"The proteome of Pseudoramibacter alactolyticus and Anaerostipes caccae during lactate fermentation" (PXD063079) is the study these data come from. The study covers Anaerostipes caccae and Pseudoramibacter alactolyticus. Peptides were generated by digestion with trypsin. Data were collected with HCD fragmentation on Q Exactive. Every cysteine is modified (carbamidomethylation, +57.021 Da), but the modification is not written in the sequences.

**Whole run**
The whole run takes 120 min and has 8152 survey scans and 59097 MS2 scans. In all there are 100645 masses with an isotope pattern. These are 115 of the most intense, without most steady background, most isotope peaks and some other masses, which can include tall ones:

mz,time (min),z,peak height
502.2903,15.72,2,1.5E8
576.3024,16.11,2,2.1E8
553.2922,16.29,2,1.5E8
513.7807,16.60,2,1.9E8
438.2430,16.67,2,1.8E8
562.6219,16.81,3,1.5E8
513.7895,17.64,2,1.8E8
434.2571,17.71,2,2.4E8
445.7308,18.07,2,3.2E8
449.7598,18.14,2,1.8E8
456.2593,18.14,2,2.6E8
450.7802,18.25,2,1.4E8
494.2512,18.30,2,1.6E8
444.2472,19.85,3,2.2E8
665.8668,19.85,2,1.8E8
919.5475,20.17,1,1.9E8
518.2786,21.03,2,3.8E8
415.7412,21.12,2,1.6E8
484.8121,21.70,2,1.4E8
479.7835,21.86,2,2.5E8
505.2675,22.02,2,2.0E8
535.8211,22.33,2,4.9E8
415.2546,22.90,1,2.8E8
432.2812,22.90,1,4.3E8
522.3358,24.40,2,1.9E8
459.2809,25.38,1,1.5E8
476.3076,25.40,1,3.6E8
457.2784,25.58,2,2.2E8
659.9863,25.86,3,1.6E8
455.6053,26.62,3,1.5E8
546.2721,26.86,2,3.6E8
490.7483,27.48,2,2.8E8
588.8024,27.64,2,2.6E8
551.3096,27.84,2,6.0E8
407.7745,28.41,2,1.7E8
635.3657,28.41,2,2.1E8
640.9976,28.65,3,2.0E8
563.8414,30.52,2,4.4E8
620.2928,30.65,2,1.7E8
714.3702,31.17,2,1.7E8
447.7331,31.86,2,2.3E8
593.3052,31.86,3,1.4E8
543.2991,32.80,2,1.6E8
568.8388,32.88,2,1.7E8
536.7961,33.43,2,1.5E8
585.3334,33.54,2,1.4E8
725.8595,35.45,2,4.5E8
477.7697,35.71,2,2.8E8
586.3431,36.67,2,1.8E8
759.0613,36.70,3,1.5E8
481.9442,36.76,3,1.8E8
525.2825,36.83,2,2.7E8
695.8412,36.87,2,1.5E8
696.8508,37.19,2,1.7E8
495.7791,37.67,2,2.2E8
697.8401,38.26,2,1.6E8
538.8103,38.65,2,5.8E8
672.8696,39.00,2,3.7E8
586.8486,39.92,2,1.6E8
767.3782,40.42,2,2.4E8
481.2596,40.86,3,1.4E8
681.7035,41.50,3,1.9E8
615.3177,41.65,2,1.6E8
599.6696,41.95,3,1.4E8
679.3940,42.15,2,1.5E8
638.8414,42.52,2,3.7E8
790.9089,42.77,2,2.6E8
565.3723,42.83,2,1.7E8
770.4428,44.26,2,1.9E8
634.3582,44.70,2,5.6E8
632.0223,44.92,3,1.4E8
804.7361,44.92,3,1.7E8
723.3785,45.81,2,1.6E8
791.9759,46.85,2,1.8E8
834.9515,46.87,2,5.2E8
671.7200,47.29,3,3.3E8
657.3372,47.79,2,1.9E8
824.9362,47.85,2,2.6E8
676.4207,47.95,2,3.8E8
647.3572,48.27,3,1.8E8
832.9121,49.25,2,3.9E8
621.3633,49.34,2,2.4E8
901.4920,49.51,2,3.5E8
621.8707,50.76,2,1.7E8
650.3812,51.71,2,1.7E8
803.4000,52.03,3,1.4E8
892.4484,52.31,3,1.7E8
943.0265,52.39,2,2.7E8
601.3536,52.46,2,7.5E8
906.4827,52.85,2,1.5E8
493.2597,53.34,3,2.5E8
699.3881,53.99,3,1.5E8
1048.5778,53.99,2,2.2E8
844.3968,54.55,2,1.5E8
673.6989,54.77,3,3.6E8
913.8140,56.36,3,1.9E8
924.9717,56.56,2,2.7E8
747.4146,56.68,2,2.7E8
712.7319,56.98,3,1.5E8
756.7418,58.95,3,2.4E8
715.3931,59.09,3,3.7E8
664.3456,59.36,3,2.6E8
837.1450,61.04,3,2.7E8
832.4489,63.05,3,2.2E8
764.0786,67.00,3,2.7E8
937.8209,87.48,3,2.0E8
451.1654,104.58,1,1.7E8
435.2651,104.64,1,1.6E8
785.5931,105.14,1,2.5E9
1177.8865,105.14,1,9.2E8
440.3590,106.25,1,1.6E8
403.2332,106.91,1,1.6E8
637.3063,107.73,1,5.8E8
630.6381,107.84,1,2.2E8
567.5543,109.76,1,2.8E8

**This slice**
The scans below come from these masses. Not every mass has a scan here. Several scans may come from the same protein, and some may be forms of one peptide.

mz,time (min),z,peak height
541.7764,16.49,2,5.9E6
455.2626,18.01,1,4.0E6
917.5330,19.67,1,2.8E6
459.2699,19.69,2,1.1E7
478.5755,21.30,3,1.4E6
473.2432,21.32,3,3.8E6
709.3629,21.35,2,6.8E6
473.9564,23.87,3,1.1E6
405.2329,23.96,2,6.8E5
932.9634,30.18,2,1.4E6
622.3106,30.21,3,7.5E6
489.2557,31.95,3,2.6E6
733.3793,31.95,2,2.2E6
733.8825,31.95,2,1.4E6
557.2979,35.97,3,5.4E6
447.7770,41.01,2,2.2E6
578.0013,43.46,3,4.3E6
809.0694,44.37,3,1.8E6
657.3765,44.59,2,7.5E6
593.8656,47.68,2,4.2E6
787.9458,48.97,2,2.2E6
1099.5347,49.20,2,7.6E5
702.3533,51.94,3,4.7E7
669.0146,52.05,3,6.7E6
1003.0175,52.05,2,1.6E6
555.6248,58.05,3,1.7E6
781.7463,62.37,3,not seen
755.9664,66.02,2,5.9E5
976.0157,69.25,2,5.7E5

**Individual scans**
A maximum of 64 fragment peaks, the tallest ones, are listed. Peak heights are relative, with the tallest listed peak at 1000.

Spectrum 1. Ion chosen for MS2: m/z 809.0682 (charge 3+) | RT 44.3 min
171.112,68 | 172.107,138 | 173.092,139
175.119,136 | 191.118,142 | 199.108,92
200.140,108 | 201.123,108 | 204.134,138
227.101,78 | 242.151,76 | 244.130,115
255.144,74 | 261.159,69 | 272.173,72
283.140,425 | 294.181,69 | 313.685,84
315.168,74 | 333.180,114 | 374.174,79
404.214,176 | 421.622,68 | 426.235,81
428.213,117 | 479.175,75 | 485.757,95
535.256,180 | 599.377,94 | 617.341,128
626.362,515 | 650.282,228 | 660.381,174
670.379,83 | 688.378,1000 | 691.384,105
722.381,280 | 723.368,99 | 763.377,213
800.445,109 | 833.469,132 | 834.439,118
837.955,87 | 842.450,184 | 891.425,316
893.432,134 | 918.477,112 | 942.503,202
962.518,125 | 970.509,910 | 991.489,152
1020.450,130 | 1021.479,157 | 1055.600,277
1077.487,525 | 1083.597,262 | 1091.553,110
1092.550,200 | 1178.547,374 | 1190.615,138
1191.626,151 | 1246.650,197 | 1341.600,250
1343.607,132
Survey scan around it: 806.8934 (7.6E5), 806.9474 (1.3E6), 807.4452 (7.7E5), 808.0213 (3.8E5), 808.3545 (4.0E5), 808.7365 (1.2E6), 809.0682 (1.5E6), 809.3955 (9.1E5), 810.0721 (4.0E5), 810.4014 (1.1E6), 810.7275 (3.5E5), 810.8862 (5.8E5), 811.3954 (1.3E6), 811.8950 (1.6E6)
What each peak is: b6+ 688.378 | b9+ 970.509 | y11+ 1077.487 | int. PGQ 283.140 | y12+ 1178.547 | y9+ 891.425 | a10+ 1055.600 | b10+ 1083.597 | y13+ 1341.600 | y6+ 650.282 | y7+ 763.377 | b11+ 1246.650 | b8+ 842.450 | y5+ 535.256 | y4+ 404.214 | a6+ 660.381 | y2+ 204.134 | b5+ 617.341 | y3+ 333.180 | b9++ 485.757 | int. QI 242.151 | y3-H2O+ 315.168 | int. FI 261.159
Call: AREFIAPGQIYTGEGALDMAEGK isolated at M+1 (99%)

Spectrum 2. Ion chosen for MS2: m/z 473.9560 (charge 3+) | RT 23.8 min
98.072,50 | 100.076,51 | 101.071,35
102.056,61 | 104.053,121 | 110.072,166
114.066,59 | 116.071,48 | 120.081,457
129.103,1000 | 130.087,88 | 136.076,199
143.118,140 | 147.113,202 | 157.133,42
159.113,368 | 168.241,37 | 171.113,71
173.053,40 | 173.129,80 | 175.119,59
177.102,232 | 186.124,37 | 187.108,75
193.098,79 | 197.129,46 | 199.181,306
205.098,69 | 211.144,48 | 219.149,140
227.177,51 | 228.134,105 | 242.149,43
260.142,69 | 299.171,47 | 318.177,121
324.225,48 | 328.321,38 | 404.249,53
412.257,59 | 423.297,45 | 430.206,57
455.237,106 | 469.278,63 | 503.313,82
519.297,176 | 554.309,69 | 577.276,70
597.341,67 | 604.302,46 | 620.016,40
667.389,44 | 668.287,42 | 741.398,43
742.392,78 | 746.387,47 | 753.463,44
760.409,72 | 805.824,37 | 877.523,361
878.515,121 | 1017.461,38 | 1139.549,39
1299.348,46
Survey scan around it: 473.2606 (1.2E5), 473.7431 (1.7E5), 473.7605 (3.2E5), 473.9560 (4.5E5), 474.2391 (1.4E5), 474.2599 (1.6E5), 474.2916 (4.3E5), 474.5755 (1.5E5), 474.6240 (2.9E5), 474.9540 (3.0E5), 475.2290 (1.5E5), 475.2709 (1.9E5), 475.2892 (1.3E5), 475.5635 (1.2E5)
What each peak is: y1-H2O+ 129.103 | y9+ 877.523 | a2+ 199.181 | y1+ 147.113 | H immonium 110.072 | M immonium 104.053 | y4+ 318.177 | y5+ 455.237 | y1-NH3+ 130.087 | y10++ 503.313 | y2-NH3+ 187.108 | y6+ 554.309 | y12++ 597.341 | b2+ 227.177 | int. PIIV 423.297 | b7+ 753.463 | y7+ 667.389 | y2-H2O+ 186.124
Call: LIGMKPIIVHGGGK (99%)

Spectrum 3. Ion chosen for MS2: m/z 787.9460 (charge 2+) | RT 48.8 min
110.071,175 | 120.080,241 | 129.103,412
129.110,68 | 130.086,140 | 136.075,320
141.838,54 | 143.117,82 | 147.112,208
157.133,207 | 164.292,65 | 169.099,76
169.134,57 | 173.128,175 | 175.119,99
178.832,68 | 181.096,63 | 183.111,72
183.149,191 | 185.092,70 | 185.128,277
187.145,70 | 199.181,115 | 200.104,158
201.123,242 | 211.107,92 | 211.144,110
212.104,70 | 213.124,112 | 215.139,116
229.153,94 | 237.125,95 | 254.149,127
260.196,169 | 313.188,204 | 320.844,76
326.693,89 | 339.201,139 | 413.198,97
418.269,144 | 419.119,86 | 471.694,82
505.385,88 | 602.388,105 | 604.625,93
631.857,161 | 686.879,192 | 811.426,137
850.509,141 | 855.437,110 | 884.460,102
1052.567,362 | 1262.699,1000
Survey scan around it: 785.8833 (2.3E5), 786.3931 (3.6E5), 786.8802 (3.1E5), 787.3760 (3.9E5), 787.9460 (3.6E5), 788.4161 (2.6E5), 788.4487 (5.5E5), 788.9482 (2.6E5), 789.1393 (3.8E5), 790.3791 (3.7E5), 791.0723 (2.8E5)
What each peak is: y12+ 1262.699 | y1-H2O+ 129.103 | y10+ 1052.567 | b2+ 185.128 | int. LS 201.123 | F immonium 120.080 | y1+ 147.112 | a2+ 157.133 | b3+ 313.188 | y13-H2O++ 686.879 | int. PL-CO 183.149 | int. LS-CO 173.128 | y2+ 260.196 | y12++ 631.857 | int. AQ 200.104 | y4+ 418.269 | y8+ 850.509 | y1-NH3+ 130.086 | int. QPL 339.201 | int. PL 211.144 | y6+ 602.388 | int. LS-H2O 183.111
Call: LAQPLSDTFALSAIK (99%)

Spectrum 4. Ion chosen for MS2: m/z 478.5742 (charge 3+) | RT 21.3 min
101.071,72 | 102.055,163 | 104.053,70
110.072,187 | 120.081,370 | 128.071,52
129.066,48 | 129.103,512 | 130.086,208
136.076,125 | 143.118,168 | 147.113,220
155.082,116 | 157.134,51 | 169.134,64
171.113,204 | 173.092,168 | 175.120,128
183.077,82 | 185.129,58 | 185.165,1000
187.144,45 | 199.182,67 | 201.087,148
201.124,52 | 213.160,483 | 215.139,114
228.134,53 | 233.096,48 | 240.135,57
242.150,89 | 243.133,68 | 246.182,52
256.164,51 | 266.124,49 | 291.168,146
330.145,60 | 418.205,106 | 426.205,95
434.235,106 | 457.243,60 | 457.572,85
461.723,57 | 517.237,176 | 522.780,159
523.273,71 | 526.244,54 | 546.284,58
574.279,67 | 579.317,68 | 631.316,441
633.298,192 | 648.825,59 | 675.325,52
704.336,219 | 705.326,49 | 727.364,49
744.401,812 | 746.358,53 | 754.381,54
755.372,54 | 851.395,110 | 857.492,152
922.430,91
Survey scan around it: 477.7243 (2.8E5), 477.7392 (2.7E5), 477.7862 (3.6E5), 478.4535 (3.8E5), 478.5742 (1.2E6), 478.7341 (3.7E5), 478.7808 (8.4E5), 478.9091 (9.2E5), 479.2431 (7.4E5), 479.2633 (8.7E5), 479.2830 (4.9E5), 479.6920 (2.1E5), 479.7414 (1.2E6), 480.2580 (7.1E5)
What each peak is: y1-H2O+ 129.103 | y1+ 147.113 | b6+ 704.336 | y1-NH3+ 130.086 | E immonium 102.055 | y10++ 522.780 | y3+ 291.168 | M immonium 104.053 | y11++ 579.317 | y6+ 574.279 | precursor-CH4SO+++ 457.243
Call: M(ox)ELSNLRPADGSK (90%)
Apparently also in the isolation window: VLLNVNER, 2+, precursor 478.78. Ions: y1+ 175.120 | b2+ 213.160 | y3+ 418.205 | y5+ 631.316 | y6+ 744.401 | y7+ 857.492

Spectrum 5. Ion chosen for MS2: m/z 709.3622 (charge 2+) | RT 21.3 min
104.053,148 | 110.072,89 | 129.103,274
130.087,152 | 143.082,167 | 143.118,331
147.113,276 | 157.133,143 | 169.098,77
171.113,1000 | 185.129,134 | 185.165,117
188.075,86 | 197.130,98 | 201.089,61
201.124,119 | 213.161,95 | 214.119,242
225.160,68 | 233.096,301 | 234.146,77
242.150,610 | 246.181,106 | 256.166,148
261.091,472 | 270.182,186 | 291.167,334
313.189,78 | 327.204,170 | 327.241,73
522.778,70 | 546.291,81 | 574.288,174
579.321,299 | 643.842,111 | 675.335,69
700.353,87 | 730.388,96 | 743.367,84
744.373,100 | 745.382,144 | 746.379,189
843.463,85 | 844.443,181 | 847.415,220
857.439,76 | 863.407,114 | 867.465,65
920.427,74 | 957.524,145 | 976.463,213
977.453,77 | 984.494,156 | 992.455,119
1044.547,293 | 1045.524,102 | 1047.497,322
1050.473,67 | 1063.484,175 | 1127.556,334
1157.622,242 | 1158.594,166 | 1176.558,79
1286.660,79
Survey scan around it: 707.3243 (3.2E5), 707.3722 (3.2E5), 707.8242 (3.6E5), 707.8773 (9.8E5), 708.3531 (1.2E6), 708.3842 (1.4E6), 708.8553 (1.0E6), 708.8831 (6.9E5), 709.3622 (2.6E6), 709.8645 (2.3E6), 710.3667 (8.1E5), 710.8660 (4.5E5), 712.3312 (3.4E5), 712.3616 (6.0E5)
Relative to scan 4, the neutral mass is about 15.99 Da lighter. The peaks in common include that scan's y1+, y3+, y6+, y10++ and y11++.
What each peak is: b2+ 261.091 | y3+ 291.167 | b10+ 1127.556 | a2+ 233.096 | y11++ 579.321 | y10+ 1044.547 | y1+ 147.113 | y1-H2O+ 129.103 | y11+ 1157.622 | b7+ 844.443 | y6+ 574.288 | y1-NH3+ 130.087 | M immonium 104.053 | y9+ 957.524 | y12++ 643.842 | y7+ 730.388 | precursor-H2O++ 700.353 | y8+ 843.463 | y12+ 1286.660 | y2+ 234.146 | y10++ 522.778
Call: MELSNLRPADGSK (99%)

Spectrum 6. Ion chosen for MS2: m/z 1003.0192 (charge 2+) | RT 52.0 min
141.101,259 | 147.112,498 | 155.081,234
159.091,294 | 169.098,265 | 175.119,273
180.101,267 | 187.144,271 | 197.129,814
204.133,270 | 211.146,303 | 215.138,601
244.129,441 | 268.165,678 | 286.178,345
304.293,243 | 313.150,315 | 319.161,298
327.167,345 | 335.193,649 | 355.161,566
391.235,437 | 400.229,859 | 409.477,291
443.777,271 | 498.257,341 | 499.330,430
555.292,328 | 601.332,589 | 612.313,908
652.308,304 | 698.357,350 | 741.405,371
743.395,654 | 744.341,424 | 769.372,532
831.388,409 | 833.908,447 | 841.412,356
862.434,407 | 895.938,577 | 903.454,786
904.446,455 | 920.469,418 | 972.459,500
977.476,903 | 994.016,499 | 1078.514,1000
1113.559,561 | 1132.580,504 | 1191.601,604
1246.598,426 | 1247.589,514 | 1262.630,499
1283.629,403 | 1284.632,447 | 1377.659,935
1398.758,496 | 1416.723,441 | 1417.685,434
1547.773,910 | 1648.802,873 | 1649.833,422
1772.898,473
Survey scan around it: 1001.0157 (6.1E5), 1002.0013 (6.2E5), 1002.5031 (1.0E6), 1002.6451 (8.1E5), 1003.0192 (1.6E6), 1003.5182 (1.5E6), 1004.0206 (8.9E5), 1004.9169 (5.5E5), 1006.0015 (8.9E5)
What each peak is: y10+ 1078.514 | y13+ 1377.659 | y15+ 1547.773 | y9+ 977.476 | y16+ 1648.802 | b2-H2O+ 197.129 | b3-H2O+ 268.165 | b8+ 743.395 | y3+ 335.193 | y11+ 1191.601 | b2+ 215.138 | y18++ 895.938 | y7+ 769.372 | precursor-H2O++ 994.016 | y12+ 1262.630 | y1+ 147.112 | y18-H2O+ 1772.898 | int. TAA 244.129 | b3+ 286.178 | y4+ 498.257 | a2+ 187.144
Call: ITAATGLDALTHAAEAYTSK (99%)

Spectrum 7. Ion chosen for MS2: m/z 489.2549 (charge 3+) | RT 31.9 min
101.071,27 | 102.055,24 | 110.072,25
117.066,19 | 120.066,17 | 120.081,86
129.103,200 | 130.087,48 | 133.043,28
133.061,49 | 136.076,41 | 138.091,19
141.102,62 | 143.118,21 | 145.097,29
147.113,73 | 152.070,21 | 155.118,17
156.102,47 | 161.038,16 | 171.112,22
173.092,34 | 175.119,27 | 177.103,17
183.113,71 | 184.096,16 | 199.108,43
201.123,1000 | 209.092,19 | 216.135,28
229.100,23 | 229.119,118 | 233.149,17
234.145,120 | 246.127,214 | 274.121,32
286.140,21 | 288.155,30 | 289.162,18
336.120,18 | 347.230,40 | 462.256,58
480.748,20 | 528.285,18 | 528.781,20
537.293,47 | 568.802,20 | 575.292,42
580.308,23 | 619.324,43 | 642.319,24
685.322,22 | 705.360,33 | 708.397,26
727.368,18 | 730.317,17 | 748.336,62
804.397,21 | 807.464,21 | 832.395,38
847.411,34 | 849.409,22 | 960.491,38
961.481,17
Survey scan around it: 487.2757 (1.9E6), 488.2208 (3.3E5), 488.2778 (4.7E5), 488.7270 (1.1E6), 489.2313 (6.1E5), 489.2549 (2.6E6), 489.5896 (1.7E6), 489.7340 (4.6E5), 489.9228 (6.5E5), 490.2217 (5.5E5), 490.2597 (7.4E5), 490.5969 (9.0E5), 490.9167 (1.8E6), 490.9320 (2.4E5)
What each peak is: a2+ 201.123 | b2+ 229.119 | y10++ 619.324 | Y immonium 136.076 | y1+ 175.119 | y5+ 708.397 | E immonium 102.055 | y4+ 580.308 | y6+ 807.464 | y9++ 568.802
Call: DITAEEVKEIYR (90%)

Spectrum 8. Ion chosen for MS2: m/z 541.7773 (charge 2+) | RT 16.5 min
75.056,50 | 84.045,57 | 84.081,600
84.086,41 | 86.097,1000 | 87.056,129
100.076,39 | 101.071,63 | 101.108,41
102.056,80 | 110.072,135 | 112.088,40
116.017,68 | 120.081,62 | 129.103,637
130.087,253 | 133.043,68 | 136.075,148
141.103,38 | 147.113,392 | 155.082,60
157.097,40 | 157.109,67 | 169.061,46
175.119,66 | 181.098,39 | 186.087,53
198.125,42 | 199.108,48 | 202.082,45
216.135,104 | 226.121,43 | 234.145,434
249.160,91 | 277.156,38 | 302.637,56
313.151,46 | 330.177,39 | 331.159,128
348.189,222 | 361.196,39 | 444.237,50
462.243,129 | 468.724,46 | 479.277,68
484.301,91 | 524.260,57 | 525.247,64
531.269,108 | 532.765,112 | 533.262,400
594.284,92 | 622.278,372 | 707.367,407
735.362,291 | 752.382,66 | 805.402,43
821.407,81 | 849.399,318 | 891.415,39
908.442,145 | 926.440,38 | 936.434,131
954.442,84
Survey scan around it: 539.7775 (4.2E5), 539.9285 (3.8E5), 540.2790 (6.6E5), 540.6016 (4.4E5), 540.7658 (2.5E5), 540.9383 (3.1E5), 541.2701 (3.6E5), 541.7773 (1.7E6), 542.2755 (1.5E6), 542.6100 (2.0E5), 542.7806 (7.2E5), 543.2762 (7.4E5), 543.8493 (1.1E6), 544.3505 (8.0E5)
What each peak is: L/I immonium 86.097 | y1-H2O+ 129.103 | K-NH3 immonium 84.081 | y2+ 234.145 | a6+ 707.367 | precursor-NH3++ 533.262 | y1+ 147.113 | b5+ 622.278 | b7+ 849.399 | b6+ 735.362 | y1-NH3+ 130.087 | y3+ 348.189 | y8-H2O+ 908.442 | b8+ 936.434 | N immonium 87.056 | b4+ 462.243 | y3-NH3+ 331.159 | precursor-H2O++ 532.765 | y2-H2O+ 216.135 | a5+ 594.284 | a7+ 821.407 | C(cam) immonium 133.043 | F immonium 120.081 | b5-H2O++ 302.637 | b4-H2O+ 444.237 | b8++ 468.724 | int. NS 202.082 | K immonium 101.108 | R-NH3 immonium 112.088 | b3+ 361.196 | y3-H2O+ 330.177 | y8+ 926.440
Call: RGFTCINSK (99%)

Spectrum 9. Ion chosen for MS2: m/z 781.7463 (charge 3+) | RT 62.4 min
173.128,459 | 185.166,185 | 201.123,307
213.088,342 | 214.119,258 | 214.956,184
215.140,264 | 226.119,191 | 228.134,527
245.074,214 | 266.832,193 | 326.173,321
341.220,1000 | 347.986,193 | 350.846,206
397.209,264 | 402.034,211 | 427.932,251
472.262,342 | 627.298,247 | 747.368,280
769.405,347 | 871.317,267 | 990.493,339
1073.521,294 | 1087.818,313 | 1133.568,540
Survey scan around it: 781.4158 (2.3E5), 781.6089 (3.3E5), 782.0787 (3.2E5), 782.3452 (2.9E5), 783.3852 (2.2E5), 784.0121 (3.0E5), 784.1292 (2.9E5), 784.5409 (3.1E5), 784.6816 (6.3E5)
What each peak is: b4+ 341.220 | y10+ 1133.568 | b3+ 228.134 | b5+ 472.262 | int. PDL 326.173 | int. PDLA 397.209
Call: GAVLMPDLAIIDPQFTM(ox)TAPPK isolated at M+1 (55%)

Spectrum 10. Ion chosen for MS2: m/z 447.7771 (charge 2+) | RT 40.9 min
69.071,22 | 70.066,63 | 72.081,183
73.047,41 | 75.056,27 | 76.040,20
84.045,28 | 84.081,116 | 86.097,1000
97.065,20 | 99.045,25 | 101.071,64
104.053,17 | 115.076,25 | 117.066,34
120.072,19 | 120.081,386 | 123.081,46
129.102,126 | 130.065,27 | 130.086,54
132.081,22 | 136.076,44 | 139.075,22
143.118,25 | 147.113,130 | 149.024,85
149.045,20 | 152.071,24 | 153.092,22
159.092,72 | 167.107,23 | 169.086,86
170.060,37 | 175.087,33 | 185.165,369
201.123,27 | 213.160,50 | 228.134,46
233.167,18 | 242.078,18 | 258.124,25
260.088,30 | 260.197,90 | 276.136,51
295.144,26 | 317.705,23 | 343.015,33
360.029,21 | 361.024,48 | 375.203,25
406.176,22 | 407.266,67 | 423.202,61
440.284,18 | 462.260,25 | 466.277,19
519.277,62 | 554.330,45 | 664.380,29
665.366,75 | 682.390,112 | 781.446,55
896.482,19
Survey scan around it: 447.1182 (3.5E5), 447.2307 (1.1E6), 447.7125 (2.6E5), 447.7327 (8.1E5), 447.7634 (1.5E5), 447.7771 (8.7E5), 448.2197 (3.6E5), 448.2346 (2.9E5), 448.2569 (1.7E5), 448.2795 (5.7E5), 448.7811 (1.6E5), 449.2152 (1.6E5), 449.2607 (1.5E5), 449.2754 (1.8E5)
What each peak is: L/I immonium 86.097 | F immonium 120.081 | a2+ 185.165 | V immonium 72.081 | y1+ 147.113 | y1-H2O+ 129.102 | K-NH3 immonium 84.081 | y5+ 682.390 | y2+ 260.197 | y5-NH3+ 665.366 | y3+ 407.266 | Q immonium 101.071 | int. QFF 423.202 | y1-NH3+ 130.086 | int. QF 276.136 | b2+ 213.160 | int. VQ 228.134 | y4+ 554.330 | Q-NH3 immonium 84.045 | int. FF 295.144 | int. VQF 375.203
Call: LVQFFLK (99%)

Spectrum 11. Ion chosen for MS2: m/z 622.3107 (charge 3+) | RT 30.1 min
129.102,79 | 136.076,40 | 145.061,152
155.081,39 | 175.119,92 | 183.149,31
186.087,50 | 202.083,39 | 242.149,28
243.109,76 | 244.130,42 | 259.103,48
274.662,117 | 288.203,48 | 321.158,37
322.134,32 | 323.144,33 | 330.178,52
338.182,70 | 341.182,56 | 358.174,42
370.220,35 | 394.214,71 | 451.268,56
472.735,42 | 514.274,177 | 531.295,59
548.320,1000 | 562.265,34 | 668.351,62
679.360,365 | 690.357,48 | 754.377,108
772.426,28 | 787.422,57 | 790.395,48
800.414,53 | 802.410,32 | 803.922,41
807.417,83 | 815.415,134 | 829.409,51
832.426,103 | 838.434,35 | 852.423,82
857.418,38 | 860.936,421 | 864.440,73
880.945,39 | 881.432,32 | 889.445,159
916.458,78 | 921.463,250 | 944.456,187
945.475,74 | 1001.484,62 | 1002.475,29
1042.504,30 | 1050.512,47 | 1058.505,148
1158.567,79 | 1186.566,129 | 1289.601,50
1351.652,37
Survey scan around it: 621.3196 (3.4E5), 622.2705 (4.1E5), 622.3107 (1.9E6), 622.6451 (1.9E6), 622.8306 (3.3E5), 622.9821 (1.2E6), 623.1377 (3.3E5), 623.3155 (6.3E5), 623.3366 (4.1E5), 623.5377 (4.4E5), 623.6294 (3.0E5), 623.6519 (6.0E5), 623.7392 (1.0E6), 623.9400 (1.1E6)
What each peak is: y4+ 548.320 | y16++ 860.936 | y5+ 679.360 | y8+ 921.463 | b10+ 944.456 | b6+ 514.274 | y17++ 889.445 | b2+ 145.061 | b12+ 1058.505 | b9+ 815.415 | b13+ 1186.566 | y4++ 274.662 | y13++ 754.377 | y15++ 832.426 | y1+ 175.119 | y6+ 807.417 | y16-NH3++ 852.423 | a13+ 1158.567 | int. GGQ 243.109 | y7+ 864.440 | y2+ 338.182 | b8+ 668.351 | b11+ 1001.484 | y4-NH3+ 531.295 | a9+ 787.422 | y3+ 451.268 | a5+ 330.178 | int. GQ 186.087 | y6-NH3+ 790.395 | b4+ 259.103 | y9+ 1050.512 | b5+ 358.174 | b10++ 472.735 | y14++ 803.922 | Y immonium 136.076 | b3+ 202.083 | int. PG 155.081 | y12+ 1351.652 | y2-NH3+ 321.158 | int. GGVR 370.220
Call: SGGGVRPGFEGGQMPLYR (99%)

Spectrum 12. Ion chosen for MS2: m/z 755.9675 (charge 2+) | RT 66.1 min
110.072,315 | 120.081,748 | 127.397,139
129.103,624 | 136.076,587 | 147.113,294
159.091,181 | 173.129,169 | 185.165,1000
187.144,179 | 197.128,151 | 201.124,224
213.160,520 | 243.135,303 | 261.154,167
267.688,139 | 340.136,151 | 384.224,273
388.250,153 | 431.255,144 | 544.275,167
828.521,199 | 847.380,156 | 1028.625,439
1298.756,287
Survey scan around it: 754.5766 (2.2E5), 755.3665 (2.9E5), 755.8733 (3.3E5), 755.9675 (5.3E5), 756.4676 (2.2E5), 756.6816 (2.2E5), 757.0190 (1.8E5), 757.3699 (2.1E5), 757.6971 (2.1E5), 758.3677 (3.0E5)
What each peak is: a2+ 185.165 | y1-H2O+ 129.103 | b2+ 213.160 | y10+ 1028.625 | y1+ 147.113 | y13+ 1298.756 | b4+ 384.224 | int. SL 201.124 | y8+ 828.521 | int. SL-CO 173.129 | y4+ 388.250
Call: VLGNVSLDLVLGALK (90%)

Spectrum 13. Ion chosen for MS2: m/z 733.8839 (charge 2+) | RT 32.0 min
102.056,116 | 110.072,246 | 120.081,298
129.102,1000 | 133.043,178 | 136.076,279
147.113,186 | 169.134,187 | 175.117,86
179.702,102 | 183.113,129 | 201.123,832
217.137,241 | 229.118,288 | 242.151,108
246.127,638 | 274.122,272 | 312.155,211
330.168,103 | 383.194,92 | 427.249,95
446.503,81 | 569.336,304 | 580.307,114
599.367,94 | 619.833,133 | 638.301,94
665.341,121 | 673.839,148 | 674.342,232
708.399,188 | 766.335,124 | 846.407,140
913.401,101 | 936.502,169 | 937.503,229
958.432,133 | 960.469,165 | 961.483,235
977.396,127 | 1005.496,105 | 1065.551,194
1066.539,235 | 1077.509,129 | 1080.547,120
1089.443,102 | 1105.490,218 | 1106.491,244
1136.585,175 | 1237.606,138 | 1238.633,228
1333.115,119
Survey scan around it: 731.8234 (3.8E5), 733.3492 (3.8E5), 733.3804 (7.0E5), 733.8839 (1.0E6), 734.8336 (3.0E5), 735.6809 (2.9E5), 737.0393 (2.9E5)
What each peak is: a2+ 201.123 | b2+ 229.118 | Y immonium 136.076 | y7+ 13C 937.503 | b3-H2O+ 312.155 | y8+ 1065.551 | y5+ 708.399 | y9+ 1136.585 | y7+ 936.502 | E immonium 102.056 | y4+ 580.307 | b3+ 330.168 | b4-H2O+ 383.194 | y1+ 175.117
Call: DITAEEVKEIYR isolated at M+1 (99%)

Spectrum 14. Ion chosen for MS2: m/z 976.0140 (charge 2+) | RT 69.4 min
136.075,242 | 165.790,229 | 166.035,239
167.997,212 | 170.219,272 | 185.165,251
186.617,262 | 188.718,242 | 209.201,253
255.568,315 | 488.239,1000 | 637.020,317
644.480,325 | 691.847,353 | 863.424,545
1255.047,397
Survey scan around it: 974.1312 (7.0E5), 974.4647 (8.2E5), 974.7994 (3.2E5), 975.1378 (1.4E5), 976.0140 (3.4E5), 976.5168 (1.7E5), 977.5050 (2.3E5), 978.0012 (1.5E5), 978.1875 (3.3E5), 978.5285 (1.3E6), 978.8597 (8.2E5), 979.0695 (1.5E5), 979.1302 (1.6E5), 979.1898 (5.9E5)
What each peak is: y4+ 488.239 | y7+ 863.424 | a2+ 185.165
Call: LVFLTDIEGVFIDPEDK isolated at M+1 (55%)

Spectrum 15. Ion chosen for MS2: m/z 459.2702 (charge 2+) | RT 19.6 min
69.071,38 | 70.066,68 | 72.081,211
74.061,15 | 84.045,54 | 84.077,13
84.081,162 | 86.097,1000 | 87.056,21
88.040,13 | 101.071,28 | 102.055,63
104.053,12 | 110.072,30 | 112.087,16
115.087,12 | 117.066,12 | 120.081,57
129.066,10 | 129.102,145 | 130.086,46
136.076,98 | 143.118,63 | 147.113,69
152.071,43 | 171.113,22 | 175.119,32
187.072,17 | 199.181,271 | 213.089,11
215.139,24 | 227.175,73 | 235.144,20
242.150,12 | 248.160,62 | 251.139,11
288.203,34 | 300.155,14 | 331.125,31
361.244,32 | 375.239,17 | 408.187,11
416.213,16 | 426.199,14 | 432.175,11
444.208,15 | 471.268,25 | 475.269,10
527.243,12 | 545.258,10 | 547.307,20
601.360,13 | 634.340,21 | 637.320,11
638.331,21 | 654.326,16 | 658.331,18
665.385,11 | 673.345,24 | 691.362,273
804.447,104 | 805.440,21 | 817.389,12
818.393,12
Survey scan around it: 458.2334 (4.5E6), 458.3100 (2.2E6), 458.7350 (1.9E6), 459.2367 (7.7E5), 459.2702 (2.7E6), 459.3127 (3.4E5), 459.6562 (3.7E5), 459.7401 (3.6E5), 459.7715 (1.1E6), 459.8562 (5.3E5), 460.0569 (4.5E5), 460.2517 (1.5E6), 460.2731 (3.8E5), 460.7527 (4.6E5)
What each peak is: L/I immonium 86.097 | y7+ 691.362 | a2+ 199.181 | K-NH3 immonium 84.081 | y1-H2O+ 129.102 | y8+ 804.447 | b2+ 227.175 | y1+ 147.113 | int. LG-CO 143.118 | E immonium 102.055 | y2+ 248.160 | E-H2O immonium 84.045 | y1-NH3+ 130.086 | y3+ 361.244 | int. GSGE 331.125 | y7-H2O+ 673.345 | int. LT 215.139 | int. LG 171.113 | y6+ 634.340 | y5+ 547.307 | int. GE 187.072 | T immonium 74.061 | int. GEL 300.155
Call: ILGSGELTK (99%)

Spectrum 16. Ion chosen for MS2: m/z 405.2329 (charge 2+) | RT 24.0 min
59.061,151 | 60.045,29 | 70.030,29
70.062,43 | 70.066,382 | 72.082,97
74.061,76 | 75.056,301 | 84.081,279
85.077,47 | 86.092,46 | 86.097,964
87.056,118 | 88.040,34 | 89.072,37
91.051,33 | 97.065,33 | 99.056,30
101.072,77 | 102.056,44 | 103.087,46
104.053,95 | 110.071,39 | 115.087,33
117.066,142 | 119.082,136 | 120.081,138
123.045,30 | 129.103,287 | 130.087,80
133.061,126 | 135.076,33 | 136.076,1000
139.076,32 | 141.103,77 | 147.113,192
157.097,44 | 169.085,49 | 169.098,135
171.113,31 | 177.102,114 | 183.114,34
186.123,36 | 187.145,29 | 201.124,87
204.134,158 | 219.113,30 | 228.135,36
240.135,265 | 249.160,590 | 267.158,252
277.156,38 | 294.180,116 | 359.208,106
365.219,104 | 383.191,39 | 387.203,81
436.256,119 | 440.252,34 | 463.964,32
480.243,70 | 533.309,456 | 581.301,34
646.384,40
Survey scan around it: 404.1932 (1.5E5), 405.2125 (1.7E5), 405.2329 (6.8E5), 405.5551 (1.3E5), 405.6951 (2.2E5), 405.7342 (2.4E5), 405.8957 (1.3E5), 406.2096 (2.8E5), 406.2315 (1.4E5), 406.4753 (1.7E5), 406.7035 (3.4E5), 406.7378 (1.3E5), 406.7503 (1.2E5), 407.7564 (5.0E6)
What each peak is: Y immonium 136.076 | L/I immonium 86.097 | a2+ 249.160 | y5+ 533.309 | P immonium 70.066 | y1-H2O+ 129.103 | K-NH3 immonium 84.081 | int. PAA 240.135 | y5++ 267.158 | y1+ 147.113 | F immonium 120.081 | int. PA 169.098 | y4+ 436.256 | y2+ 294.180 | y3+ 365.219 | int. PAAF 387.203 | y1-NH3+ 130.087 | int. PA-CO 141.103 | b2+ 277.156 | int. AF 219.113
Call: YLPAAFK (99%)

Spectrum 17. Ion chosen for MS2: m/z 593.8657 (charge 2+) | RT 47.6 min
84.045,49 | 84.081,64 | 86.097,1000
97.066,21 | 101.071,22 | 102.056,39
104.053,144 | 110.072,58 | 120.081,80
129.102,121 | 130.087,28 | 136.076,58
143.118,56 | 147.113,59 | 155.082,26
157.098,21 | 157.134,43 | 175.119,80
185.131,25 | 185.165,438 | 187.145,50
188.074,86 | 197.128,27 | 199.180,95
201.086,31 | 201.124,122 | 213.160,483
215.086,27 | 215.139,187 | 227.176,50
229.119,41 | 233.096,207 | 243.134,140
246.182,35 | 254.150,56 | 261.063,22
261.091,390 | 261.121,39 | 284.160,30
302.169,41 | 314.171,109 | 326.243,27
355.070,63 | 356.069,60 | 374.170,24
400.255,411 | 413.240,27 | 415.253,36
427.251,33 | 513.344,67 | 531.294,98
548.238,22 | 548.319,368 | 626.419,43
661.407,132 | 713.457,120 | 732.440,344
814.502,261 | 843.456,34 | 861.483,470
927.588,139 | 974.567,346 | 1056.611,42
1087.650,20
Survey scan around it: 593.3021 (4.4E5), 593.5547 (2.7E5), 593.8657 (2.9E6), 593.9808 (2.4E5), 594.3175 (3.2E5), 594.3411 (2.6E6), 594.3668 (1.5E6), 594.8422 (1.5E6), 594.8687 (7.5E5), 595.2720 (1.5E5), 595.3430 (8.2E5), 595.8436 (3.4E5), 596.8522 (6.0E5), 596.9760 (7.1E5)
What each peak is: L/I immonium 86.097 | b2+ 213.160 | y7+ 861.483 | a2+ 185.165 | y4+ 548.319 | y8+ 974.567 | y6+ 732.440 | int. IE-CO 215.139 | int. IE 243.134 | y5+ 661.407 | int. IEA 314.171 | y4-NH3+ 531.294 | int. LI-CO 199.180 | y1+ 175.119 | Y immonium 136.076 | int. LI 227.176 | E-H2O immonium 84.045 | E immonium 102.056 | int. PY 261.121 | int. EA 201.086 | b3+ 326.243 | y9+ 1087.650
Call: VLIEALPYIR (99%)

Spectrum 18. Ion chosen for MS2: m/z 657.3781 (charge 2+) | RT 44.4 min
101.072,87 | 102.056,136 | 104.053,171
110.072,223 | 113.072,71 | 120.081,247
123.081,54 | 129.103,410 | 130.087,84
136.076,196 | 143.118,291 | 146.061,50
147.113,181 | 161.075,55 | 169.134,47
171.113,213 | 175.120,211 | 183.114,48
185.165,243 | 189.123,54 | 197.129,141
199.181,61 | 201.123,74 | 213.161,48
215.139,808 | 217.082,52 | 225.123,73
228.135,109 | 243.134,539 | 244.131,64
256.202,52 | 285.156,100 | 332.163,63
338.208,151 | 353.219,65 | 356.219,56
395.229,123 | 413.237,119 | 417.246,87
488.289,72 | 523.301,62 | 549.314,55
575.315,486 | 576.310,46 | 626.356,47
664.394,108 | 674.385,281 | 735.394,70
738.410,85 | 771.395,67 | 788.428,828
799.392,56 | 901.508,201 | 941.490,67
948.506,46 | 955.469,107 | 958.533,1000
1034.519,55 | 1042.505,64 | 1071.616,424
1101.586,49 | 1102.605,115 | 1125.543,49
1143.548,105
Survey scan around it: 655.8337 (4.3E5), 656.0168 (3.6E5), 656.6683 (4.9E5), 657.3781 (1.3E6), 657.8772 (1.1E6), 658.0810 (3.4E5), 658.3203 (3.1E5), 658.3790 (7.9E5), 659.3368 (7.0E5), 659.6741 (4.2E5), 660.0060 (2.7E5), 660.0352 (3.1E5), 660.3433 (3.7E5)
What each peak is: y9+ 958.533 | y7+ 788.428 | a2+ 215.139 | b2+ 243.134 | y5+ 575.315 | y10+ 1071.616 | int. IG-CO 143.118 | y6+ 674.385 | int. IG 171.113 | y1+ 175.120 | y8+ 901.508 | b3-H2O+ 338.208 | a1+ 102.056 | b4-H2O+ 395.229 | b4+ 413.237 | int. IN 228.135 | int. GIN 285.156 | y3+ 417.246 | b2-H2O+ 225.123 | y4+ 488.289 | y7-NH3+ 771.395 | b3+ 356.219
Call: EIIGINVSALER (99%)

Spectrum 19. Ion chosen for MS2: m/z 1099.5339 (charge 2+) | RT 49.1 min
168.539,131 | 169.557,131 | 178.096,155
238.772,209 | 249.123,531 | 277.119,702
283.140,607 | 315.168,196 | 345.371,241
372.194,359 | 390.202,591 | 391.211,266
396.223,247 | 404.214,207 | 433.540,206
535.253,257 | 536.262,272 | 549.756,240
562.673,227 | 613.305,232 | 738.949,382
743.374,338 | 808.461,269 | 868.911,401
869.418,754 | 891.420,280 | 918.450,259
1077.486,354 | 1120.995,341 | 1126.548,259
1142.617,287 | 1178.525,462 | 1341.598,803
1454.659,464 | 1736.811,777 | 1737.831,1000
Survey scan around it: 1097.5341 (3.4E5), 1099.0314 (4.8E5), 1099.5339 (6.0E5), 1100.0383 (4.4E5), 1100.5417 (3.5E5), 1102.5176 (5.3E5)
What each peak is: y13+ 1341.598 | y17+ 1736.811 | y17++ 13C 869.418 | b2+ 277.119 | int. PGQ 283.140 | b3+ 390.202 | a2+ 249.123 | y12+ 1178.525 | y17++ 868.911 | b3-H2O+ 372.194 | y11+ 1077.486 | b7+ 743.374 | y9+ 891.420 | y5+ 535.253 | int. PGQI 396.223 | y4+ 404.214 | y3-H2O+ 315.168
Call: EFIAPGQIYTGEGALDMAEGK isolated at M+1 (98%)

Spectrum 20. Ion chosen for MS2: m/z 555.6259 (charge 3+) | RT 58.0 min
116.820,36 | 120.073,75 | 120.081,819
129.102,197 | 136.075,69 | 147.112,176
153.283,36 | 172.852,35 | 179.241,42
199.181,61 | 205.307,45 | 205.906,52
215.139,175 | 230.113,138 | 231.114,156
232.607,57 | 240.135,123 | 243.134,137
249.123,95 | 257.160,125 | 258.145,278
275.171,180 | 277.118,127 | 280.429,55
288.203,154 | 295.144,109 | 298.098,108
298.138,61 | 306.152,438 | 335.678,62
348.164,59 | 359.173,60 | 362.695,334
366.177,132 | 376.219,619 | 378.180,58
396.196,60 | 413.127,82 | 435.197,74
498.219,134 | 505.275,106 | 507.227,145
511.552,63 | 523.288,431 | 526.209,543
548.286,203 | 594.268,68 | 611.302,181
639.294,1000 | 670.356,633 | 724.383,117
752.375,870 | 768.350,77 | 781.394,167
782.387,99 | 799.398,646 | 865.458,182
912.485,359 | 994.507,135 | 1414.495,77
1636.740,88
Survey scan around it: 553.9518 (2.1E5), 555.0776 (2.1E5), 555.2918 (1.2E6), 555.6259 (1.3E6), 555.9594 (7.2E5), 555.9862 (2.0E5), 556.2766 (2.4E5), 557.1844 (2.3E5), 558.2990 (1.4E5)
What each peak is: b5+ 639.294 | b6+ 752.375 | F immonium 120.081 | y6+ 799.398 | y5+ 670.356 | y3+ 376.219 | b4+ 526.209 | y4+ 523.288 | y7+ 912.485 | y2-NH3+ 258.145 | y1-H2O+ 129.102 | b7+ 865.458 | y2+ 275.171 | y1+ 147.112 | int. LE-CO 215.139 | y6-H2O+ 781.394 | int. FT-H2O 231.114 | int. TQ 230.113 | int. LE 243.134 | b8+ 994.507 | b3+ 366.177 | int. EF 277.118 | y2-H2O+ 257.160 | a6+ 724.383 | int. FF 295.144 | int. HC 298.098 | y4-H2O+ 505.275 | int. FT 249.123 | int. DHC 413.127 | y5++ 335.678 | b3-H2O+ 348.164
Call: LDHCLLLEFFTQK isolated at M+1 (99%)

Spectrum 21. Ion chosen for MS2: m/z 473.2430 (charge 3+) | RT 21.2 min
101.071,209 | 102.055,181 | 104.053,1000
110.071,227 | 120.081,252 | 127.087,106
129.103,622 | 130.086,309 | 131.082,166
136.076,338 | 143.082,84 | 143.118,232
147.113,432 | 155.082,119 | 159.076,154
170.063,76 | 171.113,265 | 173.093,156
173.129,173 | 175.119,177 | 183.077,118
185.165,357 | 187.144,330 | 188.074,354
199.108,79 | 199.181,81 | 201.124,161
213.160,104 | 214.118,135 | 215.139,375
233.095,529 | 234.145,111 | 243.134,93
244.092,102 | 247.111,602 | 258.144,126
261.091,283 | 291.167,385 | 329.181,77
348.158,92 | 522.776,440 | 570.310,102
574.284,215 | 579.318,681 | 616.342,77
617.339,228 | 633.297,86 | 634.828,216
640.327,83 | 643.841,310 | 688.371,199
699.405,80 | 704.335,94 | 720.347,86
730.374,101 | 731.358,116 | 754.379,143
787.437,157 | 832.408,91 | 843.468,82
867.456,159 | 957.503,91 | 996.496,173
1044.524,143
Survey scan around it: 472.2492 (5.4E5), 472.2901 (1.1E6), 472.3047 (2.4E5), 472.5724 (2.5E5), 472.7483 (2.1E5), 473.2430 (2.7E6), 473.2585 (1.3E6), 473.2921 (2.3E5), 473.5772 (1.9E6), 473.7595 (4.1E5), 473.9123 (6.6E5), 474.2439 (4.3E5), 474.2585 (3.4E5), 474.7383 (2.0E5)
Same neutral mass as scan 5, at another charge and at about the same time. Recurring here: that scan's y1+, y2+, y3+, y6+, y8+, y10++, y11++ and y12++.
What each peak is: M immonium 104.053 | y11++ 579.318 | y1-H2O+ 129.103 | a2+ 233.095 | y10++ 522.776 | y1+ 147.113 | y3+ 291.167 | y12++ 643.841 | y1-NH3+ 130.086 | b2+ 261.091 | y12-H2O++ 634.828 | y6+ 574.284 | E immonium 102.055 | y2+ 234.145 | y11-H2O++ 570.310 | int. ADG 244.092 | y8+ 843.468
Call: MELSNLRPADGSK (99%)
Apparently also in the isolation window: SAVAPEMLK, 2+, precursor 473.26. Ions: b2+ 159.076 | b3+ 258.144 | b4+ 329.181 | y6+ 688.371 | y7+ 787.437

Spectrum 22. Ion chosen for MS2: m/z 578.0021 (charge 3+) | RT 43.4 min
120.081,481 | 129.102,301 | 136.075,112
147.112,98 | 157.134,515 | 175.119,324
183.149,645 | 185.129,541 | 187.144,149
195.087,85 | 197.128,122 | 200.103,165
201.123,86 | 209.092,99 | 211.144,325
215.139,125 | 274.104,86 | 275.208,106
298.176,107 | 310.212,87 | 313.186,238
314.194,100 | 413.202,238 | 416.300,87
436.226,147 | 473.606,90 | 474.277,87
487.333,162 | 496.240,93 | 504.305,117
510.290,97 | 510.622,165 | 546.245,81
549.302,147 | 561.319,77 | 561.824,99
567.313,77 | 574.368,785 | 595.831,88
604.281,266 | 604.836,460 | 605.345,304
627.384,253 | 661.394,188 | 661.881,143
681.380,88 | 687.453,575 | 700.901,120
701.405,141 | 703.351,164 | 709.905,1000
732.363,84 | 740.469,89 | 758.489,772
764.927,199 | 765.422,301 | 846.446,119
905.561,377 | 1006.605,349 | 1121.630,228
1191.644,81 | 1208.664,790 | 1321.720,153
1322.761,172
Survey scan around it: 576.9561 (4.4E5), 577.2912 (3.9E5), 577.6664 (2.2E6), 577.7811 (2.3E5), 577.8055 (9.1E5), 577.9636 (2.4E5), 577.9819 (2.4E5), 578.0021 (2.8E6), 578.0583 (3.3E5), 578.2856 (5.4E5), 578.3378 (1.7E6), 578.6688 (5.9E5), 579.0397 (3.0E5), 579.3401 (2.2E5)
What each peak is: y13++ 709.905 | y11+ 1208.664 | y5+ 574.368 | y7+ 758.489 | int. PL-CO 183.149 | y6+ 687.453 | b2+ 185.129 | a2+ 157.134 | F immonium 120.081 | y11++ 604.836 | y8+ 905.561 | y9+ 1006.605 | int. PL 211.144 | y1+ 175.119 | y14-NH3++ 765.422 | b3+ 313.186 | int. PLSD 413.202 | y10+ 1121.630 | y14-H2O++ 764.927 | int. AQ 200.103 | y4+ 487.333 | y13-H2O++ 13C 701.405 | y13-H2O++ 700.901 | int. PLS 298.176 | y10++ 13C 561.824 | y13+++ 473.606 | y11-H2O++ 595.831 | y3+ 416.300 | int. LS 201.123 | y11-NH3+ 1191.644 | y10++ 561.319
Call: LAQPLSDTFALSAIKR isolated at M+1 (99%)

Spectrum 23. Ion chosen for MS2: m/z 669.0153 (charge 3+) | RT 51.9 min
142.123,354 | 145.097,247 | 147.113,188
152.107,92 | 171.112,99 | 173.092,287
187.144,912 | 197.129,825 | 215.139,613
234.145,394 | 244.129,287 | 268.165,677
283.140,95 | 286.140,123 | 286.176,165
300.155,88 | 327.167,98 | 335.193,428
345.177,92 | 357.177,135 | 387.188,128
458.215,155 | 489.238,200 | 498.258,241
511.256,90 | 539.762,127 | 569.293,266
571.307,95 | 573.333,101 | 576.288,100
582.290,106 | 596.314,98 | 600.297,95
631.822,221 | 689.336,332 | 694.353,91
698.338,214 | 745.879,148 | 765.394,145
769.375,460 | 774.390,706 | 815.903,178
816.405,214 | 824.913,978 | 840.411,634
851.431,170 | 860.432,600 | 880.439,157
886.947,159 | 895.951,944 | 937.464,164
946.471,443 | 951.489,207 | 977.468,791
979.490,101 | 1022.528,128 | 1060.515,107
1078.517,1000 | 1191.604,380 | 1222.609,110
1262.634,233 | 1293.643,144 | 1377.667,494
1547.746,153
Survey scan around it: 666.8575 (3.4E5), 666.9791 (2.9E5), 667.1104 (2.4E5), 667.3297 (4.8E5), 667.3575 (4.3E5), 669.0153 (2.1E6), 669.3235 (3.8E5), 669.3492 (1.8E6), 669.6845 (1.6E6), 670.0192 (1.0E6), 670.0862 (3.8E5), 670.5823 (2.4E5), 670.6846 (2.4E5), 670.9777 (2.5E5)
Same neutral mass as scan 6, at another charge and at about the same time. The peaks in common include scan 6's y4+, y7+, y9+, y10+, y11+, y12+, y13+ and y18++.
What each peak is: y10+ 1078.517 | y16++ 824.913 | y18++ 895.951 | a2+ 187.144 | b2-H2O+ 197.129 | y9+ 977.468 | y15++ 774.390 | b3-H2O+ 268.165 | y8+ 840.411 | b2+ 215.139 | y17++ 860.432 | y13+ 1377.667 | y7+ 769.375 | y19++ 946.471 | y3+ 335.193 | y2+ 234.145 | y11+ 1191.604 | y13++ 689.336 | int. TA 173.092 | int. TAA 244.129 | y5+ 569.293 | int. TA-CO 145.097 | y4+ 498.258 | y12+ 1262.634 | y12++ 631.822 | y16-NH3++ 816.405 | y6+ 698.338 | y9++ 489.238 | y1+ 147.113 | y16-H2O++ 815.903 | y17-H2O++ 851.431 | b3+ 286.176 | y19-H2O++ 937.464 | y18-H2O++ 886.947 | y14++ 745.879 | int. GLDA 357.177 | int. TGLD 387.188 | y10++ 539.762 | int. GLD 286.140 | y10-H2O+ 1060.515 | int. GL 171.112 | int. TAAT 345.177 | int. LDA 300.155
Call: ITAATGLDALTHAAEAYTSK (99%)

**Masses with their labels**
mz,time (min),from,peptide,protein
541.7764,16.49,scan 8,RGFTCINSK,rplO
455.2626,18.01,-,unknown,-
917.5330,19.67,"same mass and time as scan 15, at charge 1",ILGSGELTK,rplO
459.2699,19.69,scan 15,ILGSGELTK,rplO
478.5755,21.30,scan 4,M(ox)ELSNLRPADGSK,rplO
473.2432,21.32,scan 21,MELSNLRPADGSK,rplO
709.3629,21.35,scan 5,MELSNLRPADGSK,rplO
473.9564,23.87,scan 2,LIGMKPIIVHGGGK,argB
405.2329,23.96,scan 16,YLPAAFK,"Alcohol dehydrogenase, iron-dependent (B0MIN3)"
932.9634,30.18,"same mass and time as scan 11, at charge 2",SGGGVRPGFEGGQMPLYR,rplO
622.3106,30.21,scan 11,SGGGVRPGFEGGQMPLYR,rplO
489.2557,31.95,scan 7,DITAEEVKEIYR,"Alcohol dehydrogenase, iron-dependent (B0MIN3)"
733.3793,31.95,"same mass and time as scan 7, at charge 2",DITAEEVKEIYR,"Alcohol dehydrogenase, iron-dependent (B0MIN3)"
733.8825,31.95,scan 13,DITAEEVKEIYR isolated at M+1,"Alcohol dehydrogenase, iron-dependent (B0MIN3)"
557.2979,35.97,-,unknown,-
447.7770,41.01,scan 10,LVQFFLK,"CRISPR-associated protein, Csh1 family (B0M918)"
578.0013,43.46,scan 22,LAQPLSDTFALSAIKR isolated at M+1,"Alcohol dehydrogenase, iron-dependent (B0MIN3)"
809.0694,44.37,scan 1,AREFIAPGQIYTGEGALDMAEGK isolated at M+1,"Alcohol dehydrogenase, iron-dependent (B0MIN3)"
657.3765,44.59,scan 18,EIIGINVSALER,rplO
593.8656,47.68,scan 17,VLIEALPYIR,argB
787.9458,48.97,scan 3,LAQPLSDTFALSAIK,"Alcohol dehydrogenase, iron-dependent (B0MIN3)"
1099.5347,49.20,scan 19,EFIAPGQIYTGEGALDMAEGK isolated at M+1,"Alcohol dehydrogenase, iron-dependent (B0MIN3)"
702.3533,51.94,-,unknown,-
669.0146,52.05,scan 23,ITAATGLDALTHAAEAYTSK,"Alcohol dehydrogenase, iron-dependent (B0MIN3)"
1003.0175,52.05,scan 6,ITAATGLDALTHAAEAYTSK,"Alcohol dehydrogenase, iron-dependent (B0MIN3)"
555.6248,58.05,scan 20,LDHCLLLEFFTQK isolated at M+1,argB
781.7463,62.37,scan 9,GAVLMPDLAIIDPQFTM(ox)TAPPK isolated at M+1 (uncertain),"Alcohol dehydrogenase, iron-dependent (B0MIN3), if the peptide is right"
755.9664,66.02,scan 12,VLGNVSLDLVLGALK,"CRISPR-associated protein, Csh1 family (B0M918)"
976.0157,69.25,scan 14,LVFLTDIEGVFIDPEDK isolated at M+1 (uncertain),"argB, if the peptide is right"

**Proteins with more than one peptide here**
- Scans 1, 3, 6, 7, 13, 16, 19, 22 and 23: 7 peptides of Alcohol dehydrogenase, iron-dependent (ANACAC_03488, B0MIN3, Anaerostipes caccae). These scans cover residues 2-24, 184-219, 223-229 and 369-380 of its 383 residues. Scan 9 may belong here too.
- Scans 2, 17 and 20: 3 peptides of Acetylglutamate kinase (argB, B0MCG0, Anaerostipes caccae). These scans cover residues 15-24, 58-71 and 270-282 of its 294 residues. Scan 14 may belong here too.
- Scans 4, 5, 8, 11, 15, 18 and 21: 5 peptides of Large ribosomal subunit protein uL15 (rplO, B0MGV6, Anaerostipes caccae). These scans cover residues 1-13, 43-60, 65-85 and 112-120 of its 147 residues.
- Scans 10 and 12: 2 peptides of CRISPR-associated protein, Csh1 family (ANACAC_00045, B0M918, Anaerostipes caccae). These scans cover residues 412-426 and 525-531 of its 581 residues.